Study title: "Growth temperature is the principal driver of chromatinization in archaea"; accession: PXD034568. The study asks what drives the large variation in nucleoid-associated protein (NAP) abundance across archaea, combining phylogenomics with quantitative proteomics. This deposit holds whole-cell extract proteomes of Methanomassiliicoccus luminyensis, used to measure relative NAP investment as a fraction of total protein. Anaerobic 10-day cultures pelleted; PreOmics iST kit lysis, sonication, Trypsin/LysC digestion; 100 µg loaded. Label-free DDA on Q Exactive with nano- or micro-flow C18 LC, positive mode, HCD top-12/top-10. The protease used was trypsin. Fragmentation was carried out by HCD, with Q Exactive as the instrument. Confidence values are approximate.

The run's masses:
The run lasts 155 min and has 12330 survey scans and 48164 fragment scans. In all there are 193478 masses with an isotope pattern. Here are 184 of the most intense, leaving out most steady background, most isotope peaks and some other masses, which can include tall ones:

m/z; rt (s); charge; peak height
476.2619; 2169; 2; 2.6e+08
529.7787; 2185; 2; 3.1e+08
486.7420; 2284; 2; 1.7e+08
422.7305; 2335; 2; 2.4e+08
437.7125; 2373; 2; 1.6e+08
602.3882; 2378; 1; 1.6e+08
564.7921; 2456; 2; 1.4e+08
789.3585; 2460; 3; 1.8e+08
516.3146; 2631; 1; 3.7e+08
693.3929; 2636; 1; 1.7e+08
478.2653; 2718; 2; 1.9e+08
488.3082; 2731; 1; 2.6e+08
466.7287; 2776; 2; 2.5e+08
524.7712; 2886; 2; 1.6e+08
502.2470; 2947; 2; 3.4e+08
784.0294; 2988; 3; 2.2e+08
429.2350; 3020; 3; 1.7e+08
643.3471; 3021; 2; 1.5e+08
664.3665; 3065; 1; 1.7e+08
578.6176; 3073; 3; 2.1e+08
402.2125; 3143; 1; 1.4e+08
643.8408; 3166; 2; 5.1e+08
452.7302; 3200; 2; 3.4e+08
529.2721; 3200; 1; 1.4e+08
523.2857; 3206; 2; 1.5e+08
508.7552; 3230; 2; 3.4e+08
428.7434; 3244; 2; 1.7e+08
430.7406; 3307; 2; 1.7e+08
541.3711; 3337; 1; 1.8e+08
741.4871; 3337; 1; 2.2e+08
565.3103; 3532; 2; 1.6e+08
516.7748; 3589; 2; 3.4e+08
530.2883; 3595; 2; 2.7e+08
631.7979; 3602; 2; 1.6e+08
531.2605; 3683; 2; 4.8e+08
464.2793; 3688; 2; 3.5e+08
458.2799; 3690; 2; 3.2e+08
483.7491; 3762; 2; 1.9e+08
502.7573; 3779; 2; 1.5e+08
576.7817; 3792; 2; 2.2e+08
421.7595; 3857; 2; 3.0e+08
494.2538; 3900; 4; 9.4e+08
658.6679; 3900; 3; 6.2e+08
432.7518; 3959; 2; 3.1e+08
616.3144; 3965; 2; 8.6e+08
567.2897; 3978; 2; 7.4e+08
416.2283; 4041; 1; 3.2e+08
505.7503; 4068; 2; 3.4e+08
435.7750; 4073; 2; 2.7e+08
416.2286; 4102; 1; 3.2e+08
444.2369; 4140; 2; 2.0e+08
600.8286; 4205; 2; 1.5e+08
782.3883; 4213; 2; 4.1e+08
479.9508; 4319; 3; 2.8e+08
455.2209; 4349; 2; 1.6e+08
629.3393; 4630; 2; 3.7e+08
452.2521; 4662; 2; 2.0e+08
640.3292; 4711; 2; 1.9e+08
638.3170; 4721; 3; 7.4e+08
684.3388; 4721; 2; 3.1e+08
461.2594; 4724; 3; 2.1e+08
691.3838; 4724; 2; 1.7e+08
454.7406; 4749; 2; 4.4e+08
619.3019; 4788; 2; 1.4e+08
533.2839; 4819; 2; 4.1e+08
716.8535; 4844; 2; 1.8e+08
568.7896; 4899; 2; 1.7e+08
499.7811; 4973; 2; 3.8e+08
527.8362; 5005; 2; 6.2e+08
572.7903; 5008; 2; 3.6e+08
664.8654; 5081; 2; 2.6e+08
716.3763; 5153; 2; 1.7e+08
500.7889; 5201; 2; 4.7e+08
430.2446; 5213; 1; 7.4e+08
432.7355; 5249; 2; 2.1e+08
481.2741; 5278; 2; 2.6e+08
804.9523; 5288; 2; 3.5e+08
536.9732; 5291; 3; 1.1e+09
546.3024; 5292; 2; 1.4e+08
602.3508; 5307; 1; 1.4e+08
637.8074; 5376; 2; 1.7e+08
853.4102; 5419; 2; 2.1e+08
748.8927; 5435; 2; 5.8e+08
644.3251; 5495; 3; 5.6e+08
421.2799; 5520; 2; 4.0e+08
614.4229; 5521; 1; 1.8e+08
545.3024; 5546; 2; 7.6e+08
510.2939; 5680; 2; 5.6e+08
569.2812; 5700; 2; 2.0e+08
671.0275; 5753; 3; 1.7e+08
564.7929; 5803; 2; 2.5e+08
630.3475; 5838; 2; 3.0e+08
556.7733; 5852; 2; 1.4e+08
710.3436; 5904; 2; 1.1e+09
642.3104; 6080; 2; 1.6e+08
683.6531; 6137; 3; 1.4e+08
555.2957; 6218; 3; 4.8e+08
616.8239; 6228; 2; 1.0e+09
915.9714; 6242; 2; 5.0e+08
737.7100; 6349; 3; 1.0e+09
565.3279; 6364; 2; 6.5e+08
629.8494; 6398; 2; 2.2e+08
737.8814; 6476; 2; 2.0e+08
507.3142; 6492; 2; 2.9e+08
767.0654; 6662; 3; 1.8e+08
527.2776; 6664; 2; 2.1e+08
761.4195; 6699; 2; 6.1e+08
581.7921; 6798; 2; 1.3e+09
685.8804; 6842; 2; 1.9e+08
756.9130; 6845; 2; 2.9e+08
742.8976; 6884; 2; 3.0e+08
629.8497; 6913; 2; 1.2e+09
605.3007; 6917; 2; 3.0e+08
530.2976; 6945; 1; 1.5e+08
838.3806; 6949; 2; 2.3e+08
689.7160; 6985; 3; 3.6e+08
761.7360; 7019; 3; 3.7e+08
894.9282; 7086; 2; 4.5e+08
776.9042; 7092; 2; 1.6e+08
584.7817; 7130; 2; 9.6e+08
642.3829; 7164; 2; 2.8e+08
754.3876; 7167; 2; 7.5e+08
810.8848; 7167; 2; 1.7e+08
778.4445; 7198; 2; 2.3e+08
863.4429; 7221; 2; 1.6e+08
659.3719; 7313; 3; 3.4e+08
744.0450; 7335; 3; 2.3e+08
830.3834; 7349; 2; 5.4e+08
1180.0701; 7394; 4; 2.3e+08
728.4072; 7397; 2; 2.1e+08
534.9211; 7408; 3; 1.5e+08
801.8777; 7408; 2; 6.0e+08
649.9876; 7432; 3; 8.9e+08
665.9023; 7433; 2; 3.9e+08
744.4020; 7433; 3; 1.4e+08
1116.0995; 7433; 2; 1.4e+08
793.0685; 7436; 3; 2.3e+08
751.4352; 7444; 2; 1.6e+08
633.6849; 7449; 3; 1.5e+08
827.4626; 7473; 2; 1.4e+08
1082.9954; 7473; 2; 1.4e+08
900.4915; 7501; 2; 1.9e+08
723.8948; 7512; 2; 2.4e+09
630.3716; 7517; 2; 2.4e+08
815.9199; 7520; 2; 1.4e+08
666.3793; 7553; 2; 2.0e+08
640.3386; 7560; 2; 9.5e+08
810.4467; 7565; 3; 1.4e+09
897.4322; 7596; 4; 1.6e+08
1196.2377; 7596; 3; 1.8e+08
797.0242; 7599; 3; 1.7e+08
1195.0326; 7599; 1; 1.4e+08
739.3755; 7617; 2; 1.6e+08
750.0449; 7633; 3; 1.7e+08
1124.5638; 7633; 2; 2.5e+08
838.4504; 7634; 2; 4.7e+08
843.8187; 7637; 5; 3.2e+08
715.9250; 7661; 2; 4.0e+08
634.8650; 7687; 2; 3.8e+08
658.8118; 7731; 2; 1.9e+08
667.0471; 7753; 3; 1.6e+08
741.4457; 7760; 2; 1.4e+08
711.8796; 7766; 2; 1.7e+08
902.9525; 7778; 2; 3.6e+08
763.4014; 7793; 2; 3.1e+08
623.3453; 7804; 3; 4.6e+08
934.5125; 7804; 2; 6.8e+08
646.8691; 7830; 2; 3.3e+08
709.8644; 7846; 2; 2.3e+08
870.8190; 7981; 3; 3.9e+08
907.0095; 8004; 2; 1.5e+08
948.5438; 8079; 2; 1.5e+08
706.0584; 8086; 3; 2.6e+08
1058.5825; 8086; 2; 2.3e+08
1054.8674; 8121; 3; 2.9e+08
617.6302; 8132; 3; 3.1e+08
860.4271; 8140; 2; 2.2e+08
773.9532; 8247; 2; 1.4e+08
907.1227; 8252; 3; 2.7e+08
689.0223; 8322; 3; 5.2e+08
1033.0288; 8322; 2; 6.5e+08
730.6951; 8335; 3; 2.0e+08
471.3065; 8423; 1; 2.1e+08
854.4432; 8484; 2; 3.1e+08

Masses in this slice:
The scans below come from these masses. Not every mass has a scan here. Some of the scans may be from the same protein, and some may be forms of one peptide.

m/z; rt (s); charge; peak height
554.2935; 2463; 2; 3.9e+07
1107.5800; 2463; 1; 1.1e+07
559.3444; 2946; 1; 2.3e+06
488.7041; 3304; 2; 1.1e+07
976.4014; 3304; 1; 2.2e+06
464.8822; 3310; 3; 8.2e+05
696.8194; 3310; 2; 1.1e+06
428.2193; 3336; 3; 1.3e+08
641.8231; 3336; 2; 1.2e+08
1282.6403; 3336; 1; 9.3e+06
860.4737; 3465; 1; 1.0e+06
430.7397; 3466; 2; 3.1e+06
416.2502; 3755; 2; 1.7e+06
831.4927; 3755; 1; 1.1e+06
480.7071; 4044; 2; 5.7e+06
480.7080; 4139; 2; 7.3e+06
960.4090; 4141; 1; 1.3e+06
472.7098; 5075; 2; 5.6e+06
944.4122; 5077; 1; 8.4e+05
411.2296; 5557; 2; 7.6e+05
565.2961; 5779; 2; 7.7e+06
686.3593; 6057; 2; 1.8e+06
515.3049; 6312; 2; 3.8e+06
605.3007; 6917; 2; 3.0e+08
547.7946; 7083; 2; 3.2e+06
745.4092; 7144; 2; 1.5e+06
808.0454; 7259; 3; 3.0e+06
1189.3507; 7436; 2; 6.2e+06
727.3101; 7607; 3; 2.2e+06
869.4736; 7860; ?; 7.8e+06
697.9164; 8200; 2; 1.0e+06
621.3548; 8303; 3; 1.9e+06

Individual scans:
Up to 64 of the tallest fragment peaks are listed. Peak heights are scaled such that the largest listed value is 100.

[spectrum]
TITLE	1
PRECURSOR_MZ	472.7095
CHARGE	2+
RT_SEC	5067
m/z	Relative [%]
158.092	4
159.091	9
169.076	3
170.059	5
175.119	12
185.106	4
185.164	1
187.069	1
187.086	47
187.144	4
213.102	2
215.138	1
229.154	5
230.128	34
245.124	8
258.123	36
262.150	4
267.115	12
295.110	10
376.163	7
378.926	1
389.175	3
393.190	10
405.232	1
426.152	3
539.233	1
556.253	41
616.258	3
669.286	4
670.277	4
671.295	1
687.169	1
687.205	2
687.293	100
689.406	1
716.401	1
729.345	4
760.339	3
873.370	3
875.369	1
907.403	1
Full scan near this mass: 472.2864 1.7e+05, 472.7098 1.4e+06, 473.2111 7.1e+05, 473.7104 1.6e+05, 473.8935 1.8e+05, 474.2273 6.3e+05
Hits:
#1 AWMYMSR - 99%
Marked peaks: 158.092 is y1-NH3, 159.091 is Imm-W, 175.119 is y1, 230.128 is a2, 245.124 is y2-NH3, 258.123 is b2, 262.150 is y2, 267.115 is internal MY-CO, 295.110 is internal MY, 376.163 is y3-NH3, 393.190 is y3, 426.152 is internal MYM, 539.233 is y4-NH3, 556.253 is y4, 669.286 is y5-H2O, 687.293 is y5, 873.370 is y6

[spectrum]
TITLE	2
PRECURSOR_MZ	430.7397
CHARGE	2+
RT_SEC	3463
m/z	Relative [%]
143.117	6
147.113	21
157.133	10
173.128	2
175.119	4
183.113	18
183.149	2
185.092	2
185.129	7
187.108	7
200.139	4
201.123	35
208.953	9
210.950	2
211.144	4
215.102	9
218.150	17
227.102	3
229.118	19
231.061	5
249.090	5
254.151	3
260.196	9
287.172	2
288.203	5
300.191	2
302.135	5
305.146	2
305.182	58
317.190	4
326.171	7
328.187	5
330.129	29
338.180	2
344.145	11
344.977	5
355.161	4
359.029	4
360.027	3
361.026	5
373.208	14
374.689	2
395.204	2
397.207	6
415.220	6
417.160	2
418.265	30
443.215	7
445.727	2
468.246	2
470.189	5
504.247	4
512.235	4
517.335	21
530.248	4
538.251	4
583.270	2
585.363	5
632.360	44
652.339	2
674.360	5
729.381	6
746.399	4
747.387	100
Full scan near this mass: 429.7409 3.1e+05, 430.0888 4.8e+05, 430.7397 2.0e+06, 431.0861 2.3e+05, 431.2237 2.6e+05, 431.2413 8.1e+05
Hits:
#1 IDDVIASK - 95%
Marked peaks: 147.113 is y1, 157.133 is internal IA-CO, 185.129 is internal IA, 187.108 is internal DV-CO, 201.123 is a2, 215.102 is internal DV, 229.118 is b2, 231.061 is internal DD, 287.172 is y3-H2O, 305.182 is y3, 328.187 is internal DVI, 330.129 is internal DDV, 344.145 is b3, 415.220 is a4, 418.265 is y4, 443.215 is b4, 517.335 is y5, 632.360 is y6, 729.381 is y7-H2O, 747.387 is y7

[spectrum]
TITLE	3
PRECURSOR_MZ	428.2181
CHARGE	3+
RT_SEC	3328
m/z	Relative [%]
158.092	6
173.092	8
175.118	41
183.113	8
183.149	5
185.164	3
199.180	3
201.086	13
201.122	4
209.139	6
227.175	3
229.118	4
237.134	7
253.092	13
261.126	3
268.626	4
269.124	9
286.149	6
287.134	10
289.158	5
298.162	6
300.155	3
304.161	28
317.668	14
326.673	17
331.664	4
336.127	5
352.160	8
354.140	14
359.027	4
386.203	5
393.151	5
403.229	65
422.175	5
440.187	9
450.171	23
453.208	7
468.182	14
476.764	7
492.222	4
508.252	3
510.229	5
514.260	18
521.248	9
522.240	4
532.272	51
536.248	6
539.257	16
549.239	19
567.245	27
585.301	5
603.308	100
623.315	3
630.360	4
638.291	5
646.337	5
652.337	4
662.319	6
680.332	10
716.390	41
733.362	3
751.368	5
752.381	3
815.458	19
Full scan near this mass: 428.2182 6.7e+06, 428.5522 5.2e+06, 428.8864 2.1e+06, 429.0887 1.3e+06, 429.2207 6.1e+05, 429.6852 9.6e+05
Hits:
#1 GGTEHVVAEVER - 90%
Marked peaks: 158.092 is y1-NH3, 173.092 is internal AE-CO, 175.118 is y1, 201.086 is internal AE, 201.122 is internal EV-CO, 209.139 is internal HV-CO, 229.118 is internal EV, 237.134 is internal HV, 286.149 is y2-H2O, 287.134 is y2-NH3, 300.155 is internal VAE, 304.161 is y2, 331.664 is b7-H2O++, 386.203 is y3-NH3, 403.229 is y3, 514.260 is y4-H2O, 532.272 is y4, 585.301 is y5-H2O, 603.308 is y5, 652.337 is a7, 662.319 is b7-H2O, 680.332 is b7, 733.362 is b8-H2O, 751.368 is b8

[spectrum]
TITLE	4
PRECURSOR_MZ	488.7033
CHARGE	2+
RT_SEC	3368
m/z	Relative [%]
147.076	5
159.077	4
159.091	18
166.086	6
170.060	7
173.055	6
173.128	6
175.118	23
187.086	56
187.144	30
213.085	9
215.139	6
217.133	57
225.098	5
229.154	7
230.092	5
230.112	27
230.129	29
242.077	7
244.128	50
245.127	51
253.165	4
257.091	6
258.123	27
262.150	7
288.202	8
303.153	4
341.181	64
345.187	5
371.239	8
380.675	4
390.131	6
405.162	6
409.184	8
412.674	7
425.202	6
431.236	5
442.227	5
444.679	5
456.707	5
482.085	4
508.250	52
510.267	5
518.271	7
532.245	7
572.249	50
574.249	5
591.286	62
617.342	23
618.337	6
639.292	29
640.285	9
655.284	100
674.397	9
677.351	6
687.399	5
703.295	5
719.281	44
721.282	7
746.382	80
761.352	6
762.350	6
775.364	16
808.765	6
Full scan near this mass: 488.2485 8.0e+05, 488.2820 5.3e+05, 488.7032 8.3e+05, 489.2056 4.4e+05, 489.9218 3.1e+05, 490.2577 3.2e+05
Against scan 1, the neutral mass is about 31.99 Da heavier. Recurring here: scan 1's b2, y1 and y2. Moved by the same mass: that scan's y5 to 719.281.
Hits:
#1 AWM[Oxidation]YM[Oxidation]SR - 98%
Marked peaks: 159.091 is Imm-W, 175.118 is y1, 230.129 is a2, 245.127 is y2-NH3, 258.123 is b2, 262.150 is y2, 345.187 is y3-CH4SO, 405.162 is b3, 409.184 is y3, 456.707 is parent-CH4SO++, 508.250 is y4-CH4SO, 572.249 is y4, 655.284 is y5-CH4SO, 719.281 is y5

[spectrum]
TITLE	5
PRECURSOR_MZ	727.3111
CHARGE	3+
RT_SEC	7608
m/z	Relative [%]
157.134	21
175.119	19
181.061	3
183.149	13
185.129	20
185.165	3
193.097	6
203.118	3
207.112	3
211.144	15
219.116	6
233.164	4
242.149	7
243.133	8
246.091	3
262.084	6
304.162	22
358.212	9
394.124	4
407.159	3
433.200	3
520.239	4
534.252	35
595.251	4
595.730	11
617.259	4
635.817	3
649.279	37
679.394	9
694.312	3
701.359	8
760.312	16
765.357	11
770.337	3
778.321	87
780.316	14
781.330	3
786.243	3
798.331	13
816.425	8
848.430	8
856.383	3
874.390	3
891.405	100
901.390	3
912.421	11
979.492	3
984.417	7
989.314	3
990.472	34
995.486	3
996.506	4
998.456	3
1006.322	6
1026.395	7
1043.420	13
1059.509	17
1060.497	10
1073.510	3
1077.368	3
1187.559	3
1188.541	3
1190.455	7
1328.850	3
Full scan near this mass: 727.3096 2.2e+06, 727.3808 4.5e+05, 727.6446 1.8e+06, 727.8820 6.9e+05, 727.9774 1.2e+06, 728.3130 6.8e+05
Hits:
#1 LAGYDDYMN[Deamidated]MVLEETEER selected as M+1 - 80%
#2 LAGYDDYMNMVLEETEER selected as M+2 - 5%
Deamidation and a 13C precursor both add about 1 Da.
Marked peaks for the leading candidate: 157.134 is a2, 175.119 is y1, 185.129 is b2, 242.149 is b3, 304.162 is y2, 394.124 is internal YDD, 407.159 is internal AGYD, 433.200 is y3, 520.239 is b5, 534.252 is y4, 617.259 is b6-H2O, 770.337 is a7, 780.316 is b7-H2O, 798.331 is b7, 1026.395 is b9-H2O

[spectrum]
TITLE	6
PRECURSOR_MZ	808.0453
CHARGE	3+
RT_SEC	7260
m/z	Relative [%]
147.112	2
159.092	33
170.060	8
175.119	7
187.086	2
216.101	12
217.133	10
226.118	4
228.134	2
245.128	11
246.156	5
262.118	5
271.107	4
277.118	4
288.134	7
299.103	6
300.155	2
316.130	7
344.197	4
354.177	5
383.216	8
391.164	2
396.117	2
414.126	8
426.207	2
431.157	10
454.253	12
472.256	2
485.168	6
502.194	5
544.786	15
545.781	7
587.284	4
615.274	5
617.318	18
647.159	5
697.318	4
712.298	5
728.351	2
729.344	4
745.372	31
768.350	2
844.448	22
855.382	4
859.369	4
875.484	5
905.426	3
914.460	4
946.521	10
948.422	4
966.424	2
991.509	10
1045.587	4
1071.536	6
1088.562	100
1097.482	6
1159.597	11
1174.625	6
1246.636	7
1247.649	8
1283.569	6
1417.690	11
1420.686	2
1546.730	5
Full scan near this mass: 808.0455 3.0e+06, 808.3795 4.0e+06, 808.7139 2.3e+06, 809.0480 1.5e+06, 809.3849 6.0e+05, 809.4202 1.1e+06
Hits:
#1 WEDALNFEGNSAPFVQYAHAR - 99%
Marked peaks: 159.092 is Imm-W, 175.119 is y1, 217.133 is internal PF-CO, 228.134 is internal LN, 245.128 is internal PF, 246.156 is y2, 262.118 is internal NF, 277.118 is internal FE, 288.134 is a2, 300.155 is internal DAL, 316.130 is b2, 344.197 is internal PFV, 383.216 is y3, 391.164 is internal NFE, 431.157 is b3, 454.253 is y4, 472.256 is internal PFVQ, 502.194 is b4, 544.786 is y9++, 587.284 is a5, 615.274 is b5, 617.318 is y5, 712.298 is b6-NH3, 728.351 is y6-NH3, 745.372 is y6, 844.448 is y7, 859.369 is b7-NH3, 991.509 is y8, 1071.536 is y9-NH3, 1088.562 is y9, 1159.597 is y10, 1246.636 is y11, 1247.649 is y11 isotope, 1417.690 is y13, 1546.730 is y14

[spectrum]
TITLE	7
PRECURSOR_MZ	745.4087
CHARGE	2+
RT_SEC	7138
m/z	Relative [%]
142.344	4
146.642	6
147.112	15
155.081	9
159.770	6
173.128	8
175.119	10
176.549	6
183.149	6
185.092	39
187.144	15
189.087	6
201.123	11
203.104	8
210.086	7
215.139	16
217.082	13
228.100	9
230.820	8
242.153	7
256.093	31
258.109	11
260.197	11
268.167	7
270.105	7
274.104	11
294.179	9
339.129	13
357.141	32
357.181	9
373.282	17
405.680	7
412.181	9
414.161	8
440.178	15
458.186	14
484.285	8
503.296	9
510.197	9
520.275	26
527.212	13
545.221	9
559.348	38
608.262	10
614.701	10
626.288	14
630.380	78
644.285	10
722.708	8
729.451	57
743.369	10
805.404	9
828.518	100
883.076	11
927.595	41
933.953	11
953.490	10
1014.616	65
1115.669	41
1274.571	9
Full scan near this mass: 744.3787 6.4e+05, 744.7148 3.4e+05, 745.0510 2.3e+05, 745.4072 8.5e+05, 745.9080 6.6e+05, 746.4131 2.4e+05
Hits:
#1 DGTTTSVVVAGELLK - 99%
Marked peaks: 147.112 is y1, 185.092 is internal TT-H2O, 189.087 is internal TS, 203.104 is internal TT, 256.093 is b3-H2O, 258.109 is internal AGE, 260.197 is y2, 274.104 is b3, 357.141 is b4-H2O, 373.282 is y3, 458.186 is b5-H2O, 545.221 is b6-H2O, 559.348 is y5, 630.380 is y6, 644.285 is b7-H2O, 729.451 is y7, 828.518 is y8, 927.595 is y9, 1014.616 is y10, 1115.669 is y11

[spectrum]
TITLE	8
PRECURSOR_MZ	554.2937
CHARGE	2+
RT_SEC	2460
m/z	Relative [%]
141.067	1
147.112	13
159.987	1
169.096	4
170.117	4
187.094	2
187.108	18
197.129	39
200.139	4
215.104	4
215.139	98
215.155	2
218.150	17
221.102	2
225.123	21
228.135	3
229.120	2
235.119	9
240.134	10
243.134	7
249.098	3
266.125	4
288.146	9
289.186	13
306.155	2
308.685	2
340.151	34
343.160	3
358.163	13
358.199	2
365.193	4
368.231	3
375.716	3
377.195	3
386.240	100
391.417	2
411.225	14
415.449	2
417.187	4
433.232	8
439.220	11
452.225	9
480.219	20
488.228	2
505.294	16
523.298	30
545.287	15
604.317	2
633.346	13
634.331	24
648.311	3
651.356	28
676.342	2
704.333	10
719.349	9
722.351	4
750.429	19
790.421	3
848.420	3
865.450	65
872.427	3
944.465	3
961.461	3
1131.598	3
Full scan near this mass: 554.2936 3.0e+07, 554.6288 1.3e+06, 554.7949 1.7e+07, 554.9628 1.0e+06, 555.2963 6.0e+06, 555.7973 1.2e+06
Hits:
#1 EIDVQHPAAK - 98%
Marked peaks: 147.112 is y1, 169.096 is internal PA, 187.108 is internal DV-CO, 200.139 is y2-H2O, 215.104 is internal DV, 215.139 is a2, 218.150 is y2, 225.123 is b2-H2O, 228.135 is internal VQ, 229.120 is internal ID, 235.119 is internal HP, 240.134 is internal PAA, 243.134 is b2, 266.125 is internal QH, 289.186 is y3, 306.155 is internal HPA, 340.151 is b3-H2O, 343.160 is internal DVQ, 358.163 is b3, 365.193 is internal VQH, 368.231 is y4-H2O, 375.716 is y7++, 377.195 is internal HPAA, 386.240 is y4, 433.232 is y8++, 439.220 is b4-H2O, 480.219 is internal DVQH, 523.298 is y5, 545.287 is parent-H2O++, 634.331 is y6-NH3, 651.356 is y6, 704.333 is b6-H2O, 722.351 is b6, 750.429 is y7, 848.420 is y8-NH3, 865.450 is y8, 872.427 is b8-H2O, 961.461 is b9

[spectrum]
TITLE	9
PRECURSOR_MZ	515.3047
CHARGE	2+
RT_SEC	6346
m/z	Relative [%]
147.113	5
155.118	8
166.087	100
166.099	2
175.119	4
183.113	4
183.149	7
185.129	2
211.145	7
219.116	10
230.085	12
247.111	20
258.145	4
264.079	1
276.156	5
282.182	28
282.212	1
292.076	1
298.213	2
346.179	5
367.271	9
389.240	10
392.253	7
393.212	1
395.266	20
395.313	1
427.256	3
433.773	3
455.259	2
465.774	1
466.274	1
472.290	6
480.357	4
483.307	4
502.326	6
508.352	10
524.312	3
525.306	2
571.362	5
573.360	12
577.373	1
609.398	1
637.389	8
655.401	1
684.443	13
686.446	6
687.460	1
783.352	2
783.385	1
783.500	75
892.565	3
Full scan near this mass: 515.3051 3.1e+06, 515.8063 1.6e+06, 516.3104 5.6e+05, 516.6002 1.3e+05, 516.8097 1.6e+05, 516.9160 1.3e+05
Hits:
#1 VM[Oxidation]PLALLEK - 99%
Marked peaks: 147.113 is y1, 183.113 is b2-CH4SO, 219.116 is a2, 247.111 is b2, 258.145 is y2-H2O, 276.156 is y2, 282.182 is internal PLA, 298.213 is internal LAL, 389.240 is y3, 392.253 is y7++, 395.266 is internal PLAL, 427.256 is internal ALLE, 433.773 is y8-CH4SO++, 465.774 is y8++, 466.274 is y8++ isotope, 483.307 is parent-CH4SO++, 502.326 is y4, 508.352 is internal PLALL, 573.360 is y5, 577.373 is b6-CH4SO, 637.389 is internal PLALLE, 686.446 is y6, 783.500 is y7

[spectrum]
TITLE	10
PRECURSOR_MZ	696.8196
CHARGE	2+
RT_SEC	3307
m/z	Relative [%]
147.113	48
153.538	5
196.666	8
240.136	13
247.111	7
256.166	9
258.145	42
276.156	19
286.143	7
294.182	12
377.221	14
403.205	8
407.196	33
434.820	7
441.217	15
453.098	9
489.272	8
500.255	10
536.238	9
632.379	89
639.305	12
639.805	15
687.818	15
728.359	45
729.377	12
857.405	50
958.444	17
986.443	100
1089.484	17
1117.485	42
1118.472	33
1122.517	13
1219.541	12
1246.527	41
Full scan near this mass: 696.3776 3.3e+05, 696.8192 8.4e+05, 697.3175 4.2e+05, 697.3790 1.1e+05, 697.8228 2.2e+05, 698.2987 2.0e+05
Hits:
#1 DRVEVEEEMEK - 99%
Marked peaks: 147.113 is y1, 258.145 is y2-H2O, 276.156 is y2, 407.196 is y3, 536.238 is y4, 639.305 is y10++, 639.805 is y10++ isotope, 687.818 is parent-H2O++, 728.359 is b6, 857.405 is b7, 958.444 is a8, 986.443 is b8, 1089.484 is a9, 1117.485 is b9, 1246.527 is b10

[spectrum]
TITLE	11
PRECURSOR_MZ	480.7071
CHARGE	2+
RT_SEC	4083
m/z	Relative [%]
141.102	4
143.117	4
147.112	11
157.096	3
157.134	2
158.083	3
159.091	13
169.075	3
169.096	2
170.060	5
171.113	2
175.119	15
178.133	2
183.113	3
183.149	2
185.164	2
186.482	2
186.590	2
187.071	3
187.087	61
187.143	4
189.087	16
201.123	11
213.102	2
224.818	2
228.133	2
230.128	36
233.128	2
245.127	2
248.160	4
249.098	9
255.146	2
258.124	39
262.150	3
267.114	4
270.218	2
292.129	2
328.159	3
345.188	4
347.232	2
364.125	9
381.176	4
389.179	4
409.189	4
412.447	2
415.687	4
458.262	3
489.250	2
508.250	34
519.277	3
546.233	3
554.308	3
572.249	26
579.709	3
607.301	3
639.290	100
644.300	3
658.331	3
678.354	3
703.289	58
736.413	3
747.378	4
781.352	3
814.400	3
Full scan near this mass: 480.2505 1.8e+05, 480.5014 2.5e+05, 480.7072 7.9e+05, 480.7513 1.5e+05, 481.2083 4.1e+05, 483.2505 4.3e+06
Compared with scan 4, this peptide measures about 15.99 Da lighter. Shared peaks include that scan's b2, y1, y2, y3 and y4. Shifted by that mass: scan 4's y5 to 703.289.
Hits:
#1 AWMYM[Oxidation]SR - 95%
Marked peaks: 159.091 is Imm-W, 175.119 is y1, 230.128 is a2, 245.127 is y2-NH3, 258.124 is b2, 262.150 is y2, 345.188 is y3-CH4SO, 409.189 is y3, 508.250 is y4-CH4SO, 572.249 is y4, 639.290 is y5-CH4SO, 703.289 is y5

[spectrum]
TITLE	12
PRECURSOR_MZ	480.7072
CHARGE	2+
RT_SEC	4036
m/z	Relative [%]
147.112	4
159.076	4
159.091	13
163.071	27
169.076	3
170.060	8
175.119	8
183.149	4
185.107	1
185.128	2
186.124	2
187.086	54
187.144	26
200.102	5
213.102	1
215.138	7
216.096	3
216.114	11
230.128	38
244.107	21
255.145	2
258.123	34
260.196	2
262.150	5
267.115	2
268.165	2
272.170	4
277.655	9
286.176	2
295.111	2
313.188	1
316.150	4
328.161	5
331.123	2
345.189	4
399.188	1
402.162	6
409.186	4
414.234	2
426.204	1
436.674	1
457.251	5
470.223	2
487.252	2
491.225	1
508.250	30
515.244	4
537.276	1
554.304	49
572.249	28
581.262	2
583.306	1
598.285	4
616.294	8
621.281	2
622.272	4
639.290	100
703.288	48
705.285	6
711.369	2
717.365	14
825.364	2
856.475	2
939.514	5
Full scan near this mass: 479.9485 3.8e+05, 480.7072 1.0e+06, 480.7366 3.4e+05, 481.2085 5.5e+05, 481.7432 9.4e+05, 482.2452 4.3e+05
The same precursor as scan 11. Recurring here: scan 11's b2, y1, y2, y3, y4 and y5.
Hits:
#1 AWMYM[Oxidation]SR - 98%
Marked peaks: 159.091 is Imm-W, 175.119 is y1, 230.128 is a2, 258.123 is b2, 262.150 is y2, 345.189 is y3-CH4SO, 409.186 is y3, 436.674 is y6-NH3++, 508.250 is y4-CH4SO, 572.249 is y4, 639.290 is y5-CH4SO, 703.288 is y5, 825.364 is y6-CH4SO

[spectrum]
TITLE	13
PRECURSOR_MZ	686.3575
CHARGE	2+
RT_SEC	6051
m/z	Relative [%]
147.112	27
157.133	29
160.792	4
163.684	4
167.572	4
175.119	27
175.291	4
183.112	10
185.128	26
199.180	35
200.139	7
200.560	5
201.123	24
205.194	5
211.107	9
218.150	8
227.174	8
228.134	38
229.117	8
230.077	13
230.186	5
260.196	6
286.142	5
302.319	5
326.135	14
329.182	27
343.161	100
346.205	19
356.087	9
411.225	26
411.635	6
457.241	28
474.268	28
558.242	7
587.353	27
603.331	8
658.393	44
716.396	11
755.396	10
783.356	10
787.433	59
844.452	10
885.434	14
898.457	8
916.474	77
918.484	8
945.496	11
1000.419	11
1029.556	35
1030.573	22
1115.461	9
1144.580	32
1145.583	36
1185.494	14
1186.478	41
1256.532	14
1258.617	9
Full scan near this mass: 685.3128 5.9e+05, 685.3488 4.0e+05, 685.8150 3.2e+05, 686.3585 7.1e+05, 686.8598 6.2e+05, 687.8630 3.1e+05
Hits:
#1 LNDLEEALQQAK - 99%
Marked peaks: 147.112 is y1, 157.133 is internal AL-CO, 185.128 is internal AL, 200.139 is a2, 201.123 is y2-NH3, 211.107 is b2-NH3, 218.150 is y2, 228.134 is b2, 229.117 is internal DL, 230.077 is internal ND, 326.135 is b3-NH3, 329.182 is y3-NH3, 343.161 is b3, 346.205 is y3, 457.241 is y4-NH3, 474.268 is y4, 587.353 is y5, 658.393 is y6, 787.433 is y7, 898.457 is b8, 916.474 is y8, 1029.556 is y9, 1144.580 is y10, 1145.583 is y10 isotope, 1258.617 is y11

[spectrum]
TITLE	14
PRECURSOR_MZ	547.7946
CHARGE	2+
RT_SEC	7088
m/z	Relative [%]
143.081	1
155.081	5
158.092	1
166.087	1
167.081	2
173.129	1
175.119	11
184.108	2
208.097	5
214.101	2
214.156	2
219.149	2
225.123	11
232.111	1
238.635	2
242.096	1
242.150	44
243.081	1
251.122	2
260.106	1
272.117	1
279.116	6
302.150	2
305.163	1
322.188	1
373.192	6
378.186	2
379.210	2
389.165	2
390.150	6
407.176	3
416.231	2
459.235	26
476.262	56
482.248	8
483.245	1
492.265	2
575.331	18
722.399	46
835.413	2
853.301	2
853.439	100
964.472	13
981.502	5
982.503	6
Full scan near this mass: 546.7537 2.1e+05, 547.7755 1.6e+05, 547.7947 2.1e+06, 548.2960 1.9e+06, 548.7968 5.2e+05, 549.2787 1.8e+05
Hits:
#1 IQMFVPGFR - 99%
Marked peaks: 155.081 is internal PG, 158.092 is y1-NH3, 175.119 is y1, 214.156 is a2, 225.123 is b2-NH3, 232.111 is internal QM-CO, 238.635 is y4++, 242.150 is b2, 251.122 is internal MF-CO, 260.106 is internal QM, 279.116 is internal MF, 302.150 is internal PGF, 305.163 is y2-NH3, 322.188 is y2, 373.192 is b3, 378.186 is internal MFV, 379.210 is y3, 407.176 is internal QMF, 459.235 is y4-NH3, 476.262 is y4, 575.331 is y5, 722.399 is y6, 853.439 is y7, 964.472 is y8-NH3, 981.502 is y8, 982.503 is y8 isotope

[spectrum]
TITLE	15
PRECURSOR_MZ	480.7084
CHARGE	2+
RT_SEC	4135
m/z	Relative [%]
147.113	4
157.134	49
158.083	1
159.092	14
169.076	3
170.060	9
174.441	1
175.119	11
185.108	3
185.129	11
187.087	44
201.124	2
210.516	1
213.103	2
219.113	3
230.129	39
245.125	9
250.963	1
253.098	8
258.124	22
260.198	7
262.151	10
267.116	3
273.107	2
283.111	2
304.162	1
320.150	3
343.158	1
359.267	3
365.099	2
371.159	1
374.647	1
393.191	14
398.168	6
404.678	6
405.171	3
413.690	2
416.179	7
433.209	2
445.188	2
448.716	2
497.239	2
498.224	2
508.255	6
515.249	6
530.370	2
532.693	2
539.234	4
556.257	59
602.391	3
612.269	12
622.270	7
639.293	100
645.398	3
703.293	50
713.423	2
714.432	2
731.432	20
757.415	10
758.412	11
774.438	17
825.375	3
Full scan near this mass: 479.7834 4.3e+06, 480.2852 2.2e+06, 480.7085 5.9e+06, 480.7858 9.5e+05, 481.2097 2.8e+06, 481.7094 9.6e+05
The same precursor as scan 12, but 2 min later. A modification may sit on another residue here, which would move the fragments between the two sites. Recurring here: that scan's b2, y1, y2 and y5.
Hits:
#1 AWM[Oxidation]YMSR - 99%
Marked peaks: 159.092 is Imm-W, 175.119 is y1, 230.129 is a2, 245.125 is y2-NH3, 258.124 is b2, 262.151 is y2, 393.191 is y3, 445.188 is y6++, 539.234 is y4-NH3, 556.257 is y4, 639.293 is y5-CH4SO, 703.293 is y5, 825.375 is y6-CH4SO

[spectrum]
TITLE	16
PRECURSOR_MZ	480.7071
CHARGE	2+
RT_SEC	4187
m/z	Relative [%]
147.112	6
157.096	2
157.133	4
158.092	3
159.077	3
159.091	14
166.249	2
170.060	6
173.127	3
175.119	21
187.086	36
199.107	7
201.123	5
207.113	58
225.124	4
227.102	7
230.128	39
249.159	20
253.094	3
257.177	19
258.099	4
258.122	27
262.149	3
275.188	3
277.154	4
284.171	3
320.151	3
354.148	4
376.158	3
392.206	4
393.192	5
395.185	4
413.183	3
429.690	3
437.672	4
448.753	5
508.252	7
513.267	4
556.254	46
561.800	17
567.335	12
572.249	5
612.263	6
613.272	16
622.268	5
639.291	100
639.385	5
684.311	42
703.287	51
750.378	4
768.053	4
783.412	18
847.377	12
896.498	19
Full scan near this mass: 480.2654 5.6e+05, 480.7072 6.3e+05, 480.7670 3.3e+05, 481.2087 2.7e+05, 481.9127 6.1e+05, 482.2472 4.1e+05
The same precursor as scan 11, but 2 min later. A modification may sit on another residue here, which would move the fragments between the two sites. The peaks in common include that scan's b2, y1, y2 and y5.
Hits:
#1 AWM[Oxidation]YMSR - 98%
Marked peaks: 158.092 is y1-NH3, 159.091 is Imm-W, 175.119 is y1, 230.128 is a2, 258.122 is b2, 262.149 is y2, 376.158 is y3-NH3, 393.192 is y3, 556.254 is y4, 639.291 is y5-CH4SO, 703.287 is y5

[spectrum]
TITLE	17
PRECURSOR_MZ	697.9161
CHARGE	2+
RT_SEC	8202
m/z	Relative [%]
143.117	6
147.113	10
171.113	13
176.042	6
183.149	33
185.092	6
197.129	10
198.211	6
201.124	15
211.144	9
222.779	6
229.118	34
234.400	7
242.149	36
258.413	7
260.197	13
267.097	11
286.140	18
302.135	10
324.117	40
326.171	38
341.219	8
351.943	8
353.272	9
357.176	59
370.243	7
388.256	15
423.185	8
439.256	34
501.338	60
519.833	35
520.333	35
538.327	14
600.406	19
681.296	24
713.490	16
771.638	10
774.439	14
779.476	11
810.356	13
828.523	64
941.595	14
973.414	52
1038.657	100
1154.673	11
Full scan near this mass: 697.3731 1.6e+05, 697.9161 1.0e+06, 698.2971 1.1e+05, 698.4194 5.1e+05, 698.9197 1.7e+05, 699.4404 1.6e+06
Hits:
#1 AGLDPIDLVIQLK - 99%
Marked peaks: 143.117 is internal GL-CO, 147.113 is y1, 171.113 is internal GL, 183.149 is internal PI-CO, 201.124 is internal LD-CO, 211.144 is internal PI, 229.118 is internal LD, 242.149 is b3, 260.197 is y2, 286.140 is internal GLD, 326.171 is internal LDP, 341.219 is internal VIQ, 357.176 is b4, 370.243 is y3-H2O, 388.256 is y3, 439.256 is internal LDPI, 501.338 is y4, 519.833 is y9++, 520.333 is y9++ isotope, 600.406 is y5, 713.490 is y6, 828.523 is y7, 941.595 is y8, 1038.657 is y9

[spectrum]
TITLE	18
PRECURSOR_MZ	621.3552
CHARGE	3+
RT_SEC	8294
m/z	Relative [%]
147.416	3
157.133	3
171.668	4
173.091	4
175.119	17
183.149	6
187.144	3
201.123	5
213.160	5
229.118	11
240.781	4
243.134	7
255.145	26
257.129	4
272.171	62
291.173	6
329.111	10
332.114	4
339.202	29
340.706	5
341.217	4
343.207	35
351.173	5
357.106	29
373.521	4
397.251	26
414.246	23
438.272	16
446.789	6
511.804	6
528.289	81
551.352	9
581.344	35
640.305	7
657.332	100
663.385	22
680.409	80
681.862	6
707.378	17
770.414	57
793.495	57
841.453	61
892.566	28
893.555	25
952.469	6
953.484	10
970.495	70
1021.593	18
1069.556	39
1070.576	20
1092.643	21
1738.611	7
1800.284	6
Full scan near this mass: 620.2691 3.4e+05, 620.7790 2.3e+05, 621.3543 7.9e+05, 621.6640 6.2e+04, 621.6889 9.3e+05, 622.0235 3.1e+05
Hits:
#1 K[Methyl]NPVQVLVEALENAAPR - 85%
#2 another sequence or form - 15%
Marked peaks: 175.119 is y1, 201.123 is internal VE-CO, 213.160 is internal VL, 229.118 is internal VE, 243.134 is internal LE, 255.145 is y2-NH3, 272.171 is y2, 291.173 is b5++, 340.706 is b6++, 341.217 is internal QVL, 343.207 is y3, 397.251 is b7++, 414.246 is y4, 438.272 is b8-NH3++, 446.789 is b8++, 528.289 is y5, 581.344 is b5, 640.305 is y6-NH3, 657.332 is y6, 663.385 is b6-NH3, 680.409 is b6, 770.414 is y7, 793.495 is b7, 841.453 is y8, 892.566 is b8, 953.484 is y9-NH3, 970.495 is y9, 1021.593 is b9, 1069.556 is y10, 1092.643 is b10

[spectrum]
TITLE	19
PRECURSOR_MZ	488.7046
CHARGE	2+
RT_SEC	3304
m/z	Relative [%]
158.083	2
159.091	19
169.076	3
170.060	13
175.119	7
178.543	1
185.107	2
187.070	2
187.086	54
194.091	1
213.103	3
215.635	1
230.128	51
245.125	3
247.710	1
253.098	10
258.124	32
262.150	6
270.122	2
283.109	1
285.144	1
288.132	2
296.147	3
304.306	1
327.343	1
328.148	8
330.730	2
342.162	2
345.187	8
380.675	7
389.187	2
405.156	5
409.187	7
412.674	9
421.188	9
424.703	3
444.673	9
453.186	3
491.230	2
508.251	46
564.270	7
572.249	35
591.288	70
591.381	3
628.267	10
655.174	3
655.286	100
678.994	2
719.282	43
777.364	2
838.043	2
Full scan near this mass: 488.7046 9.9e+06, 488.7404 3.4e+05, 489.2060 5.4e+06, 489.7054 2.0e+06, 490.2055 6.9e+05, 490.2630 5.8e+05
The same precursor as scan 4. The peaks in common include that scan's b2, b3, y1, y2, y3, y4 and y5.
Hits:
#1 AWM[Oxidation]YM[Oxidation]SR - 99%
Marked peaks: 159.091 is Imm-W, 175.119 is y1, 230.128 is a2, 245.125 is y2-NH3, 258.124 is b2, 262.150 is y2, 345.187 is y3-CH4SO, 405.156 is b3, 409.187 is y3, 421.188 is y6-CH4SO++, 444.673 is y6-NH3++, 453.186 is y6++, 508.251 is y4-CH4SO, 572.249 is y4, 655.286 is y5-CH4SO, 719.282 is y5

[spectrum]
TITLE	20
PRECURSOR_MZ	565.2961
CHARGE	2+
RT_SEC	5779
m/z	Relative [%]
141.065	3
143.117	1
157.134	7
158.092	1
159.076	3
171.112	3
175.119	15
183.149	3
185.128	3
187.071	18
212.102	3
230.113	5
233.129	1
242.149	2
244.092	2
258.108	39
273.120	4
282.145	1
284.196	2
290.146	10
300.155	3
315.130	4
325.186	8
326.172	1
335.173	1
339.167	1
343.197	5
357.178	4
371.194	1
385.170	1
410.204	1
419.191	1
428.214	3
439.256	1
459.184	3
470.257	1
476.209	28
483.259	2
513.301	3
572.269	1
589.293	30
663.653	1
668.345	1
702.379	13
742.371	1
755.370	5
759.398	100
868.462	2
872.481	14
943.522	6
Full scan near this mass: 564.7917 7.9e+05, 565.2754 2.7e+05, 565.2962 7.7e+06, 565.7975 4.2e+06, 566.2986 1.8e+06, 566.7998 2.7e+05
Hits:
#1 ADAIGLLGEDR - 99%
Marked peaks: 143.117 is internal IG-CO, 157.134 is internal AI-CO, 158.092 is y1-NH3, 159.076 is a2, 171.112 is internal IG, 175.119 is y1, 185.128 is internal AI, 187.071 is b2, 230.113 is a3, 242.149 is internal AIG, 258.108 is b3, 273.120 is y2-NH3, 284.196 is internal IGL, 290.146 is y2, 300.155 is internal DAI, 343.197 is a4, 357.178 is internal DAIG, 371.194 is b4, 410.204 is b5-H2O, 419.191 is y3, 428.214 is b5, 459.184 is y4-NH3, 476.209 is y4, 572.269 is y5-NH3, 589.293 is y5, 702.379 is y6, 742.371 is y7-NH3, 759.398 is y7, 872.481 is y8, 943.522 is y9

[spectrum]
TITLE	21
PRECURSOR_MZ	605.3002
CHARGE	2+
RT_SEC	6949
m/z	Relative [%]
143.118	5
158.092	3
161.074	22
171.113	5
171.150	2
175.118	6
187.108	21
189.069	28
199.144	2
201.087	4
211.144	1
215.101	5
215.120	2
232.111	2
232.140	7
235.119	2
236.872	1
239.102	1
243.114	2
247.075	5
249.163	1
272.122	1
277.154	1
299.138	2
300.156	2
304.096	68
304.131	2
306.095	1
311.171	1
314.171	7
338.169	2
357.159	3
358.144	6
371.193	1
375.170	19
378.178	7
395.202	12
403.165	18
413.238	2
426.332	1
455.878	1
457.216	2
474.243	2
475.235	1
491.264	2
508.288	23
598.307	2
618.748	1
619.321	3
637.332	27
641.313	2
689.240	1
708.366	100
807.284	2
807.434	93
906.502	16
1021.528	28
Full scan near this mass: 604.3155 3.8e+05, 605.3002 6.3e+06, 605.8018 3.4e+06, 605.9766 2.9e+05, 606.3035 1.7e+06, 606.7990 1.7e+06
Hits:
#1 [Acetyl]-M[Oxidation]NVVEQIYR - 40%
#2 another sequence or form - 60%
Marked peaks: 158.092 is y1-NH3, 171.150 is internal VV-CO, 175.118 is y1, 199.144 is internal VV, 277.154 is internal IY, 304.096 is b2, 371.193 is internal EQI, 375.170 is a3, 403.165 is b3, 708.366 is y5, 807.434 is y6, 906.502 is y7

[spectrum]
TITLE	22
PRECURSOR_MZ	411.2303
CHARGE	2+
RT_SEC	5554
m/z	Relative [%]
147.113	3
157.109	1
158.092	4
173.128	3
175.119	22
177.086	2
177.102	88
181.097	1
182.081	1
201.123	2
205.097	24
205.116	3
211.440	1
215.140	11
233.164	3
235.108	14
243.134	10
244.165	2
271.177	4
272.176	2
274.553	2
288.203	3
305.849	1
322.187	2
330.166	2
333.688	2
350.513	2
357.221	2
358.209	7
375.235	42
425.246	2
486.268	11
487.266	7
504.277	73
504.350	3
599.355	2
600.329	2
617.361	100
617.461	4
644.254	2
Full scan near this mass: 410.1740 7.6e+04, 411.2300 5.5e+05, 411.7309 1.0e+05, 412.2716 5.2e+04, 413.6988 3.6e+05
Hits:
#1 GFIESLR - 99%
Marked peaks: 157.109 is y1-H2O, 158.092 is y1-NH3, 173.128 is internal SL-CO, 175.119 is y1, 177.102 is a2, 201.123 is internal SL, 205.097 is b2, 215.140 is internal IE-CO, 243.134 is internal IE, 271.177 is y2-NH3, 288.203 is y2, 330.166 is internal IES, 357.221 is y3-H2O, 358.209 is y3-NH3, 375.235 is y3, 486.268 is y4-H2O, 504.277 is y4, 599.355 is y5-H2O, 600.329 is y5-NH3, 617.361 is y5

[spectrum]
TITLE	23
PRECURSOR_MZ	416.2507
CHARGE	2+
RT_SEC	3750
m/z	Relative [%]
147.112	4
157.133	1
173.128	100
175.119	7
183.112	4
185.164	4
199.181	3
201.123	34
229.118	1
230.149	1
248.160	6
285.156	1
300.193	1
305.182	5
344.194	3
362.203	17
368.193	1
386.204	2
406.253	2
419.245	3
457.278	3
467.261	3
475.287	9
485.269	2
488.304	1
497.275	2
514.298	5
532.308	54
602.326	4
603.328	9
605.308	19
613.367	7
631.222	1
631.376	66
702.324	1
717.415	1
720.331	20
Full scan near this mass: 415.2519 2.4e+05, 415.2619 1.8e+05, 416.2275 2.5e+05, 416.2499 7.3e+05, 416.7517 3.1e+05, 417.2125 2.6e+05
Hits:
#1 SLVGLGGTK - 98%
Marked peaks: 147.112 is y1, 173.128 is a2, 183.112 is b2-H2O, 201.123 is b2, 230.149 is y2-H2O, 248.160 is y2, 285.156 is internal GLGG, 300.193 is b3, 305.182 is y3, 344.194 is y4-H2O, 362.203 is y4, 457.278 is y5-H2O, 475.287 is y5, 514.298 is y6-H2O, 532.308 is y6, 613.367 is y7-H2O, 631.376 is y7

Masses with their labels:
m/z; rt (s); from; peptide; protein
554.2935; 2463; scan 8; EIDVQHPAAK; Thermosome subunit (R9T9S8)
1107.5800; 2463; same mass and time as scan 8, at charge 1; EIDVQHPAAK; Thermosome subunit (R9T9S8)
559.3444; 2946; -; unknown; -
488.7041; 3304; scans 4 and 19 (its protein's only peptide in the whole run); AWM[Oxidation]YM[Oxidation]SR; Methyl-coenzyme M reductase subunit gamma (M9SFZ4) (rests on one peptide)
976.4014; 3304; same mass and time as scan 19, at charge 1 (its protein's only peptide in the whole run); AWM[Oxidation]YM[Oxidation]SR; Methyl-coenzyme M reductase subunit gamma (M9SFZ4) (rests on one peptide)
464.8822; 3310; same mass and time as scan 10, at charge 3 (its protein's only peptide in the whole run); DRVEVEEEMEK; thiC (rests on one peptide)
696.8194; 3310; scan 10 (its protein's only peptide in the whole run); DRVEVEEEMEK; thiC (rests on one peptide)
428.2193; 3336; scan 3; GGTEHVVAEVER; Thermosome subunit (R9T9S8)
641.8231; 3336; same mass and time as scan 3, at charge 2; GGTEHVVAEVER; Thermosome subunit (R9T9S8)
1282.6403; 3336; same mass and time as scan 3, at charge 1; GGTEHVVAEVER; Thermosome subunit (R9T9S8)
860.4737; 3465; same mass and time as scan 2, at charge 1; IDDVIASK; Thermosome subunit (R9T9S8)
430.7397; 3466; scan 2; IDDVIASK; Thermosome subunit (R9T9S8)
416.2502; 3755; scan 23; SLVGLGGTK; KRT2 of Homo sapiens (or a close relative), a contaminant
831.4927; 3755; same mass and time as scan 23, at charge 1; SLVGLGGTK; KRT2 of Homo sapiens (or a close relative), a contaminant
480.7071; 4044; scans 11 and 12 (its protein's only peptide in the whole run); AWMYM[Oxidation]SR; Methyl-coenzyme M reductase subunit gamma (M9SFZ4) (rests on one peptide)
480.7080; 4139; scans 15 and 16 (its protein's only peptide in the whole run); AWM[Oxidation]YMSR; Methyl-coenzyme M reductase subunit gamma (M9SFZ4) (rests on one peptide)
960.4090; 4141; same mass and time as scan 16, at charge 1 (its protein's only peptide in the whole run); AWM[Oxidation]YMSR; Methyl-coenzyme M reductase subunit gamma (M9SFZ4) (rests on one peptide)
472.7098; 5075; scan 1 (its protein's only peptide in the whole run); AWMYMSR; Methyl-coenzyme M reductase subunit gamma (M9SFZ4) (rests on one peptide)
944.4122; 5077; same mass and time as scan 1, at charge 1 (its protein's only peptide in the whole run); AWMYMSR; Methyl-coenzyme M reductase subunit gamma (M9SFZ4) (rests on one peptide)
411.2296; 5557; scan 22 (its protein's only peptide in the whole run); GFIESLR; Uncharacterized protein (R9T4P4) (rests on one peptide)
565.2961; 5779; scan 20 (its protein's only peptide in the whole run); ADAIGLLGEDR; FeMo cofactor biosynthesis protein NifB (R9T5Y3) (rests on one peptide)
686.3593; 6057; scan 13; LNDLEEALQQAK; KRT2 of Homo sapiens (or a close relative), a contaminant
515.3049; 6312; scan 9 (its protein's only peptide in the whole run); VM[Oxidation]PLALLEK; Small nuclear ribonucleoprotein (U5Q212) (rests on one peptide)
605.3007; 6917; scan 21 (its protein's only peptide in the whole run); [Acetyl]-M[Oxidation]NVVEQIYR (only a guess); indole-3-glycerol-phosphate synthase (A0A1N5VRI5), if the peptide is right (rests on one peptide)
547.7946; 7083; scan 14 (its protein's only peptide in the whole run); IQMFVPGFR; Uncharacterized protein (R9T6W5) (rests on one peptide)
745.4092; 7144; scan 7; DGTTTSVVVAGELLK; Thermosome subunit (R9T9S8)
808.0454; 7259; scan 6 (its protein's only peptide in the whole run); WEDALNFEGNSAPFVQYAHAR; argS (rests on one peptide)
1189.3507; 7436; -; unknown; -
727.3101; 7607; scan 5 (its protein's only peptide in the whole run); LAGYDDYMN[Deamidated]MVLEETEER selected as M+1 (uncertain); Small nuclear ribonucleoprotein (U5Q212) (rests on one peptide)
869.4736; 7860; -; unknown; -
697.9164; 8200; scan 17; AGLDPIDLVIQLK; Thermosome subunit (R9T9S8)
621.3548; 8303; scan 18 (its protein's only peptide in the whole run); K[Methyl]NPVQVLVEALENAAPR; rps7 (rests on one peptide)

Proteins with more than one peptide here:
- Scans 2, 3, 7, 8 and 17: 5 peptides of Thermosome subunit (MMINT_10840, R9T9S8, Methanomassiliicoccus intestinalis). These scans cover residues 73-82, 97-111, 378-389, 455-467 and 521-528 of its 552 residues.
- Scans 5 and 9: 2 peptides of Small nuclear ribonucleoprotein (MMINT_16460, U5Q212, Methanomassiliicoccus intestinalis). These scans cover residues 2-10 and 30-47 of its 71 residues.
- Scans 13 and 23: 2 peptides of Keratin, type II cytoskeletal 2 epidermal (KRT2, P35908, Homo sapiens), a common contaminant. These scans cover residues 62-70 and 442-453 of its 639 residues.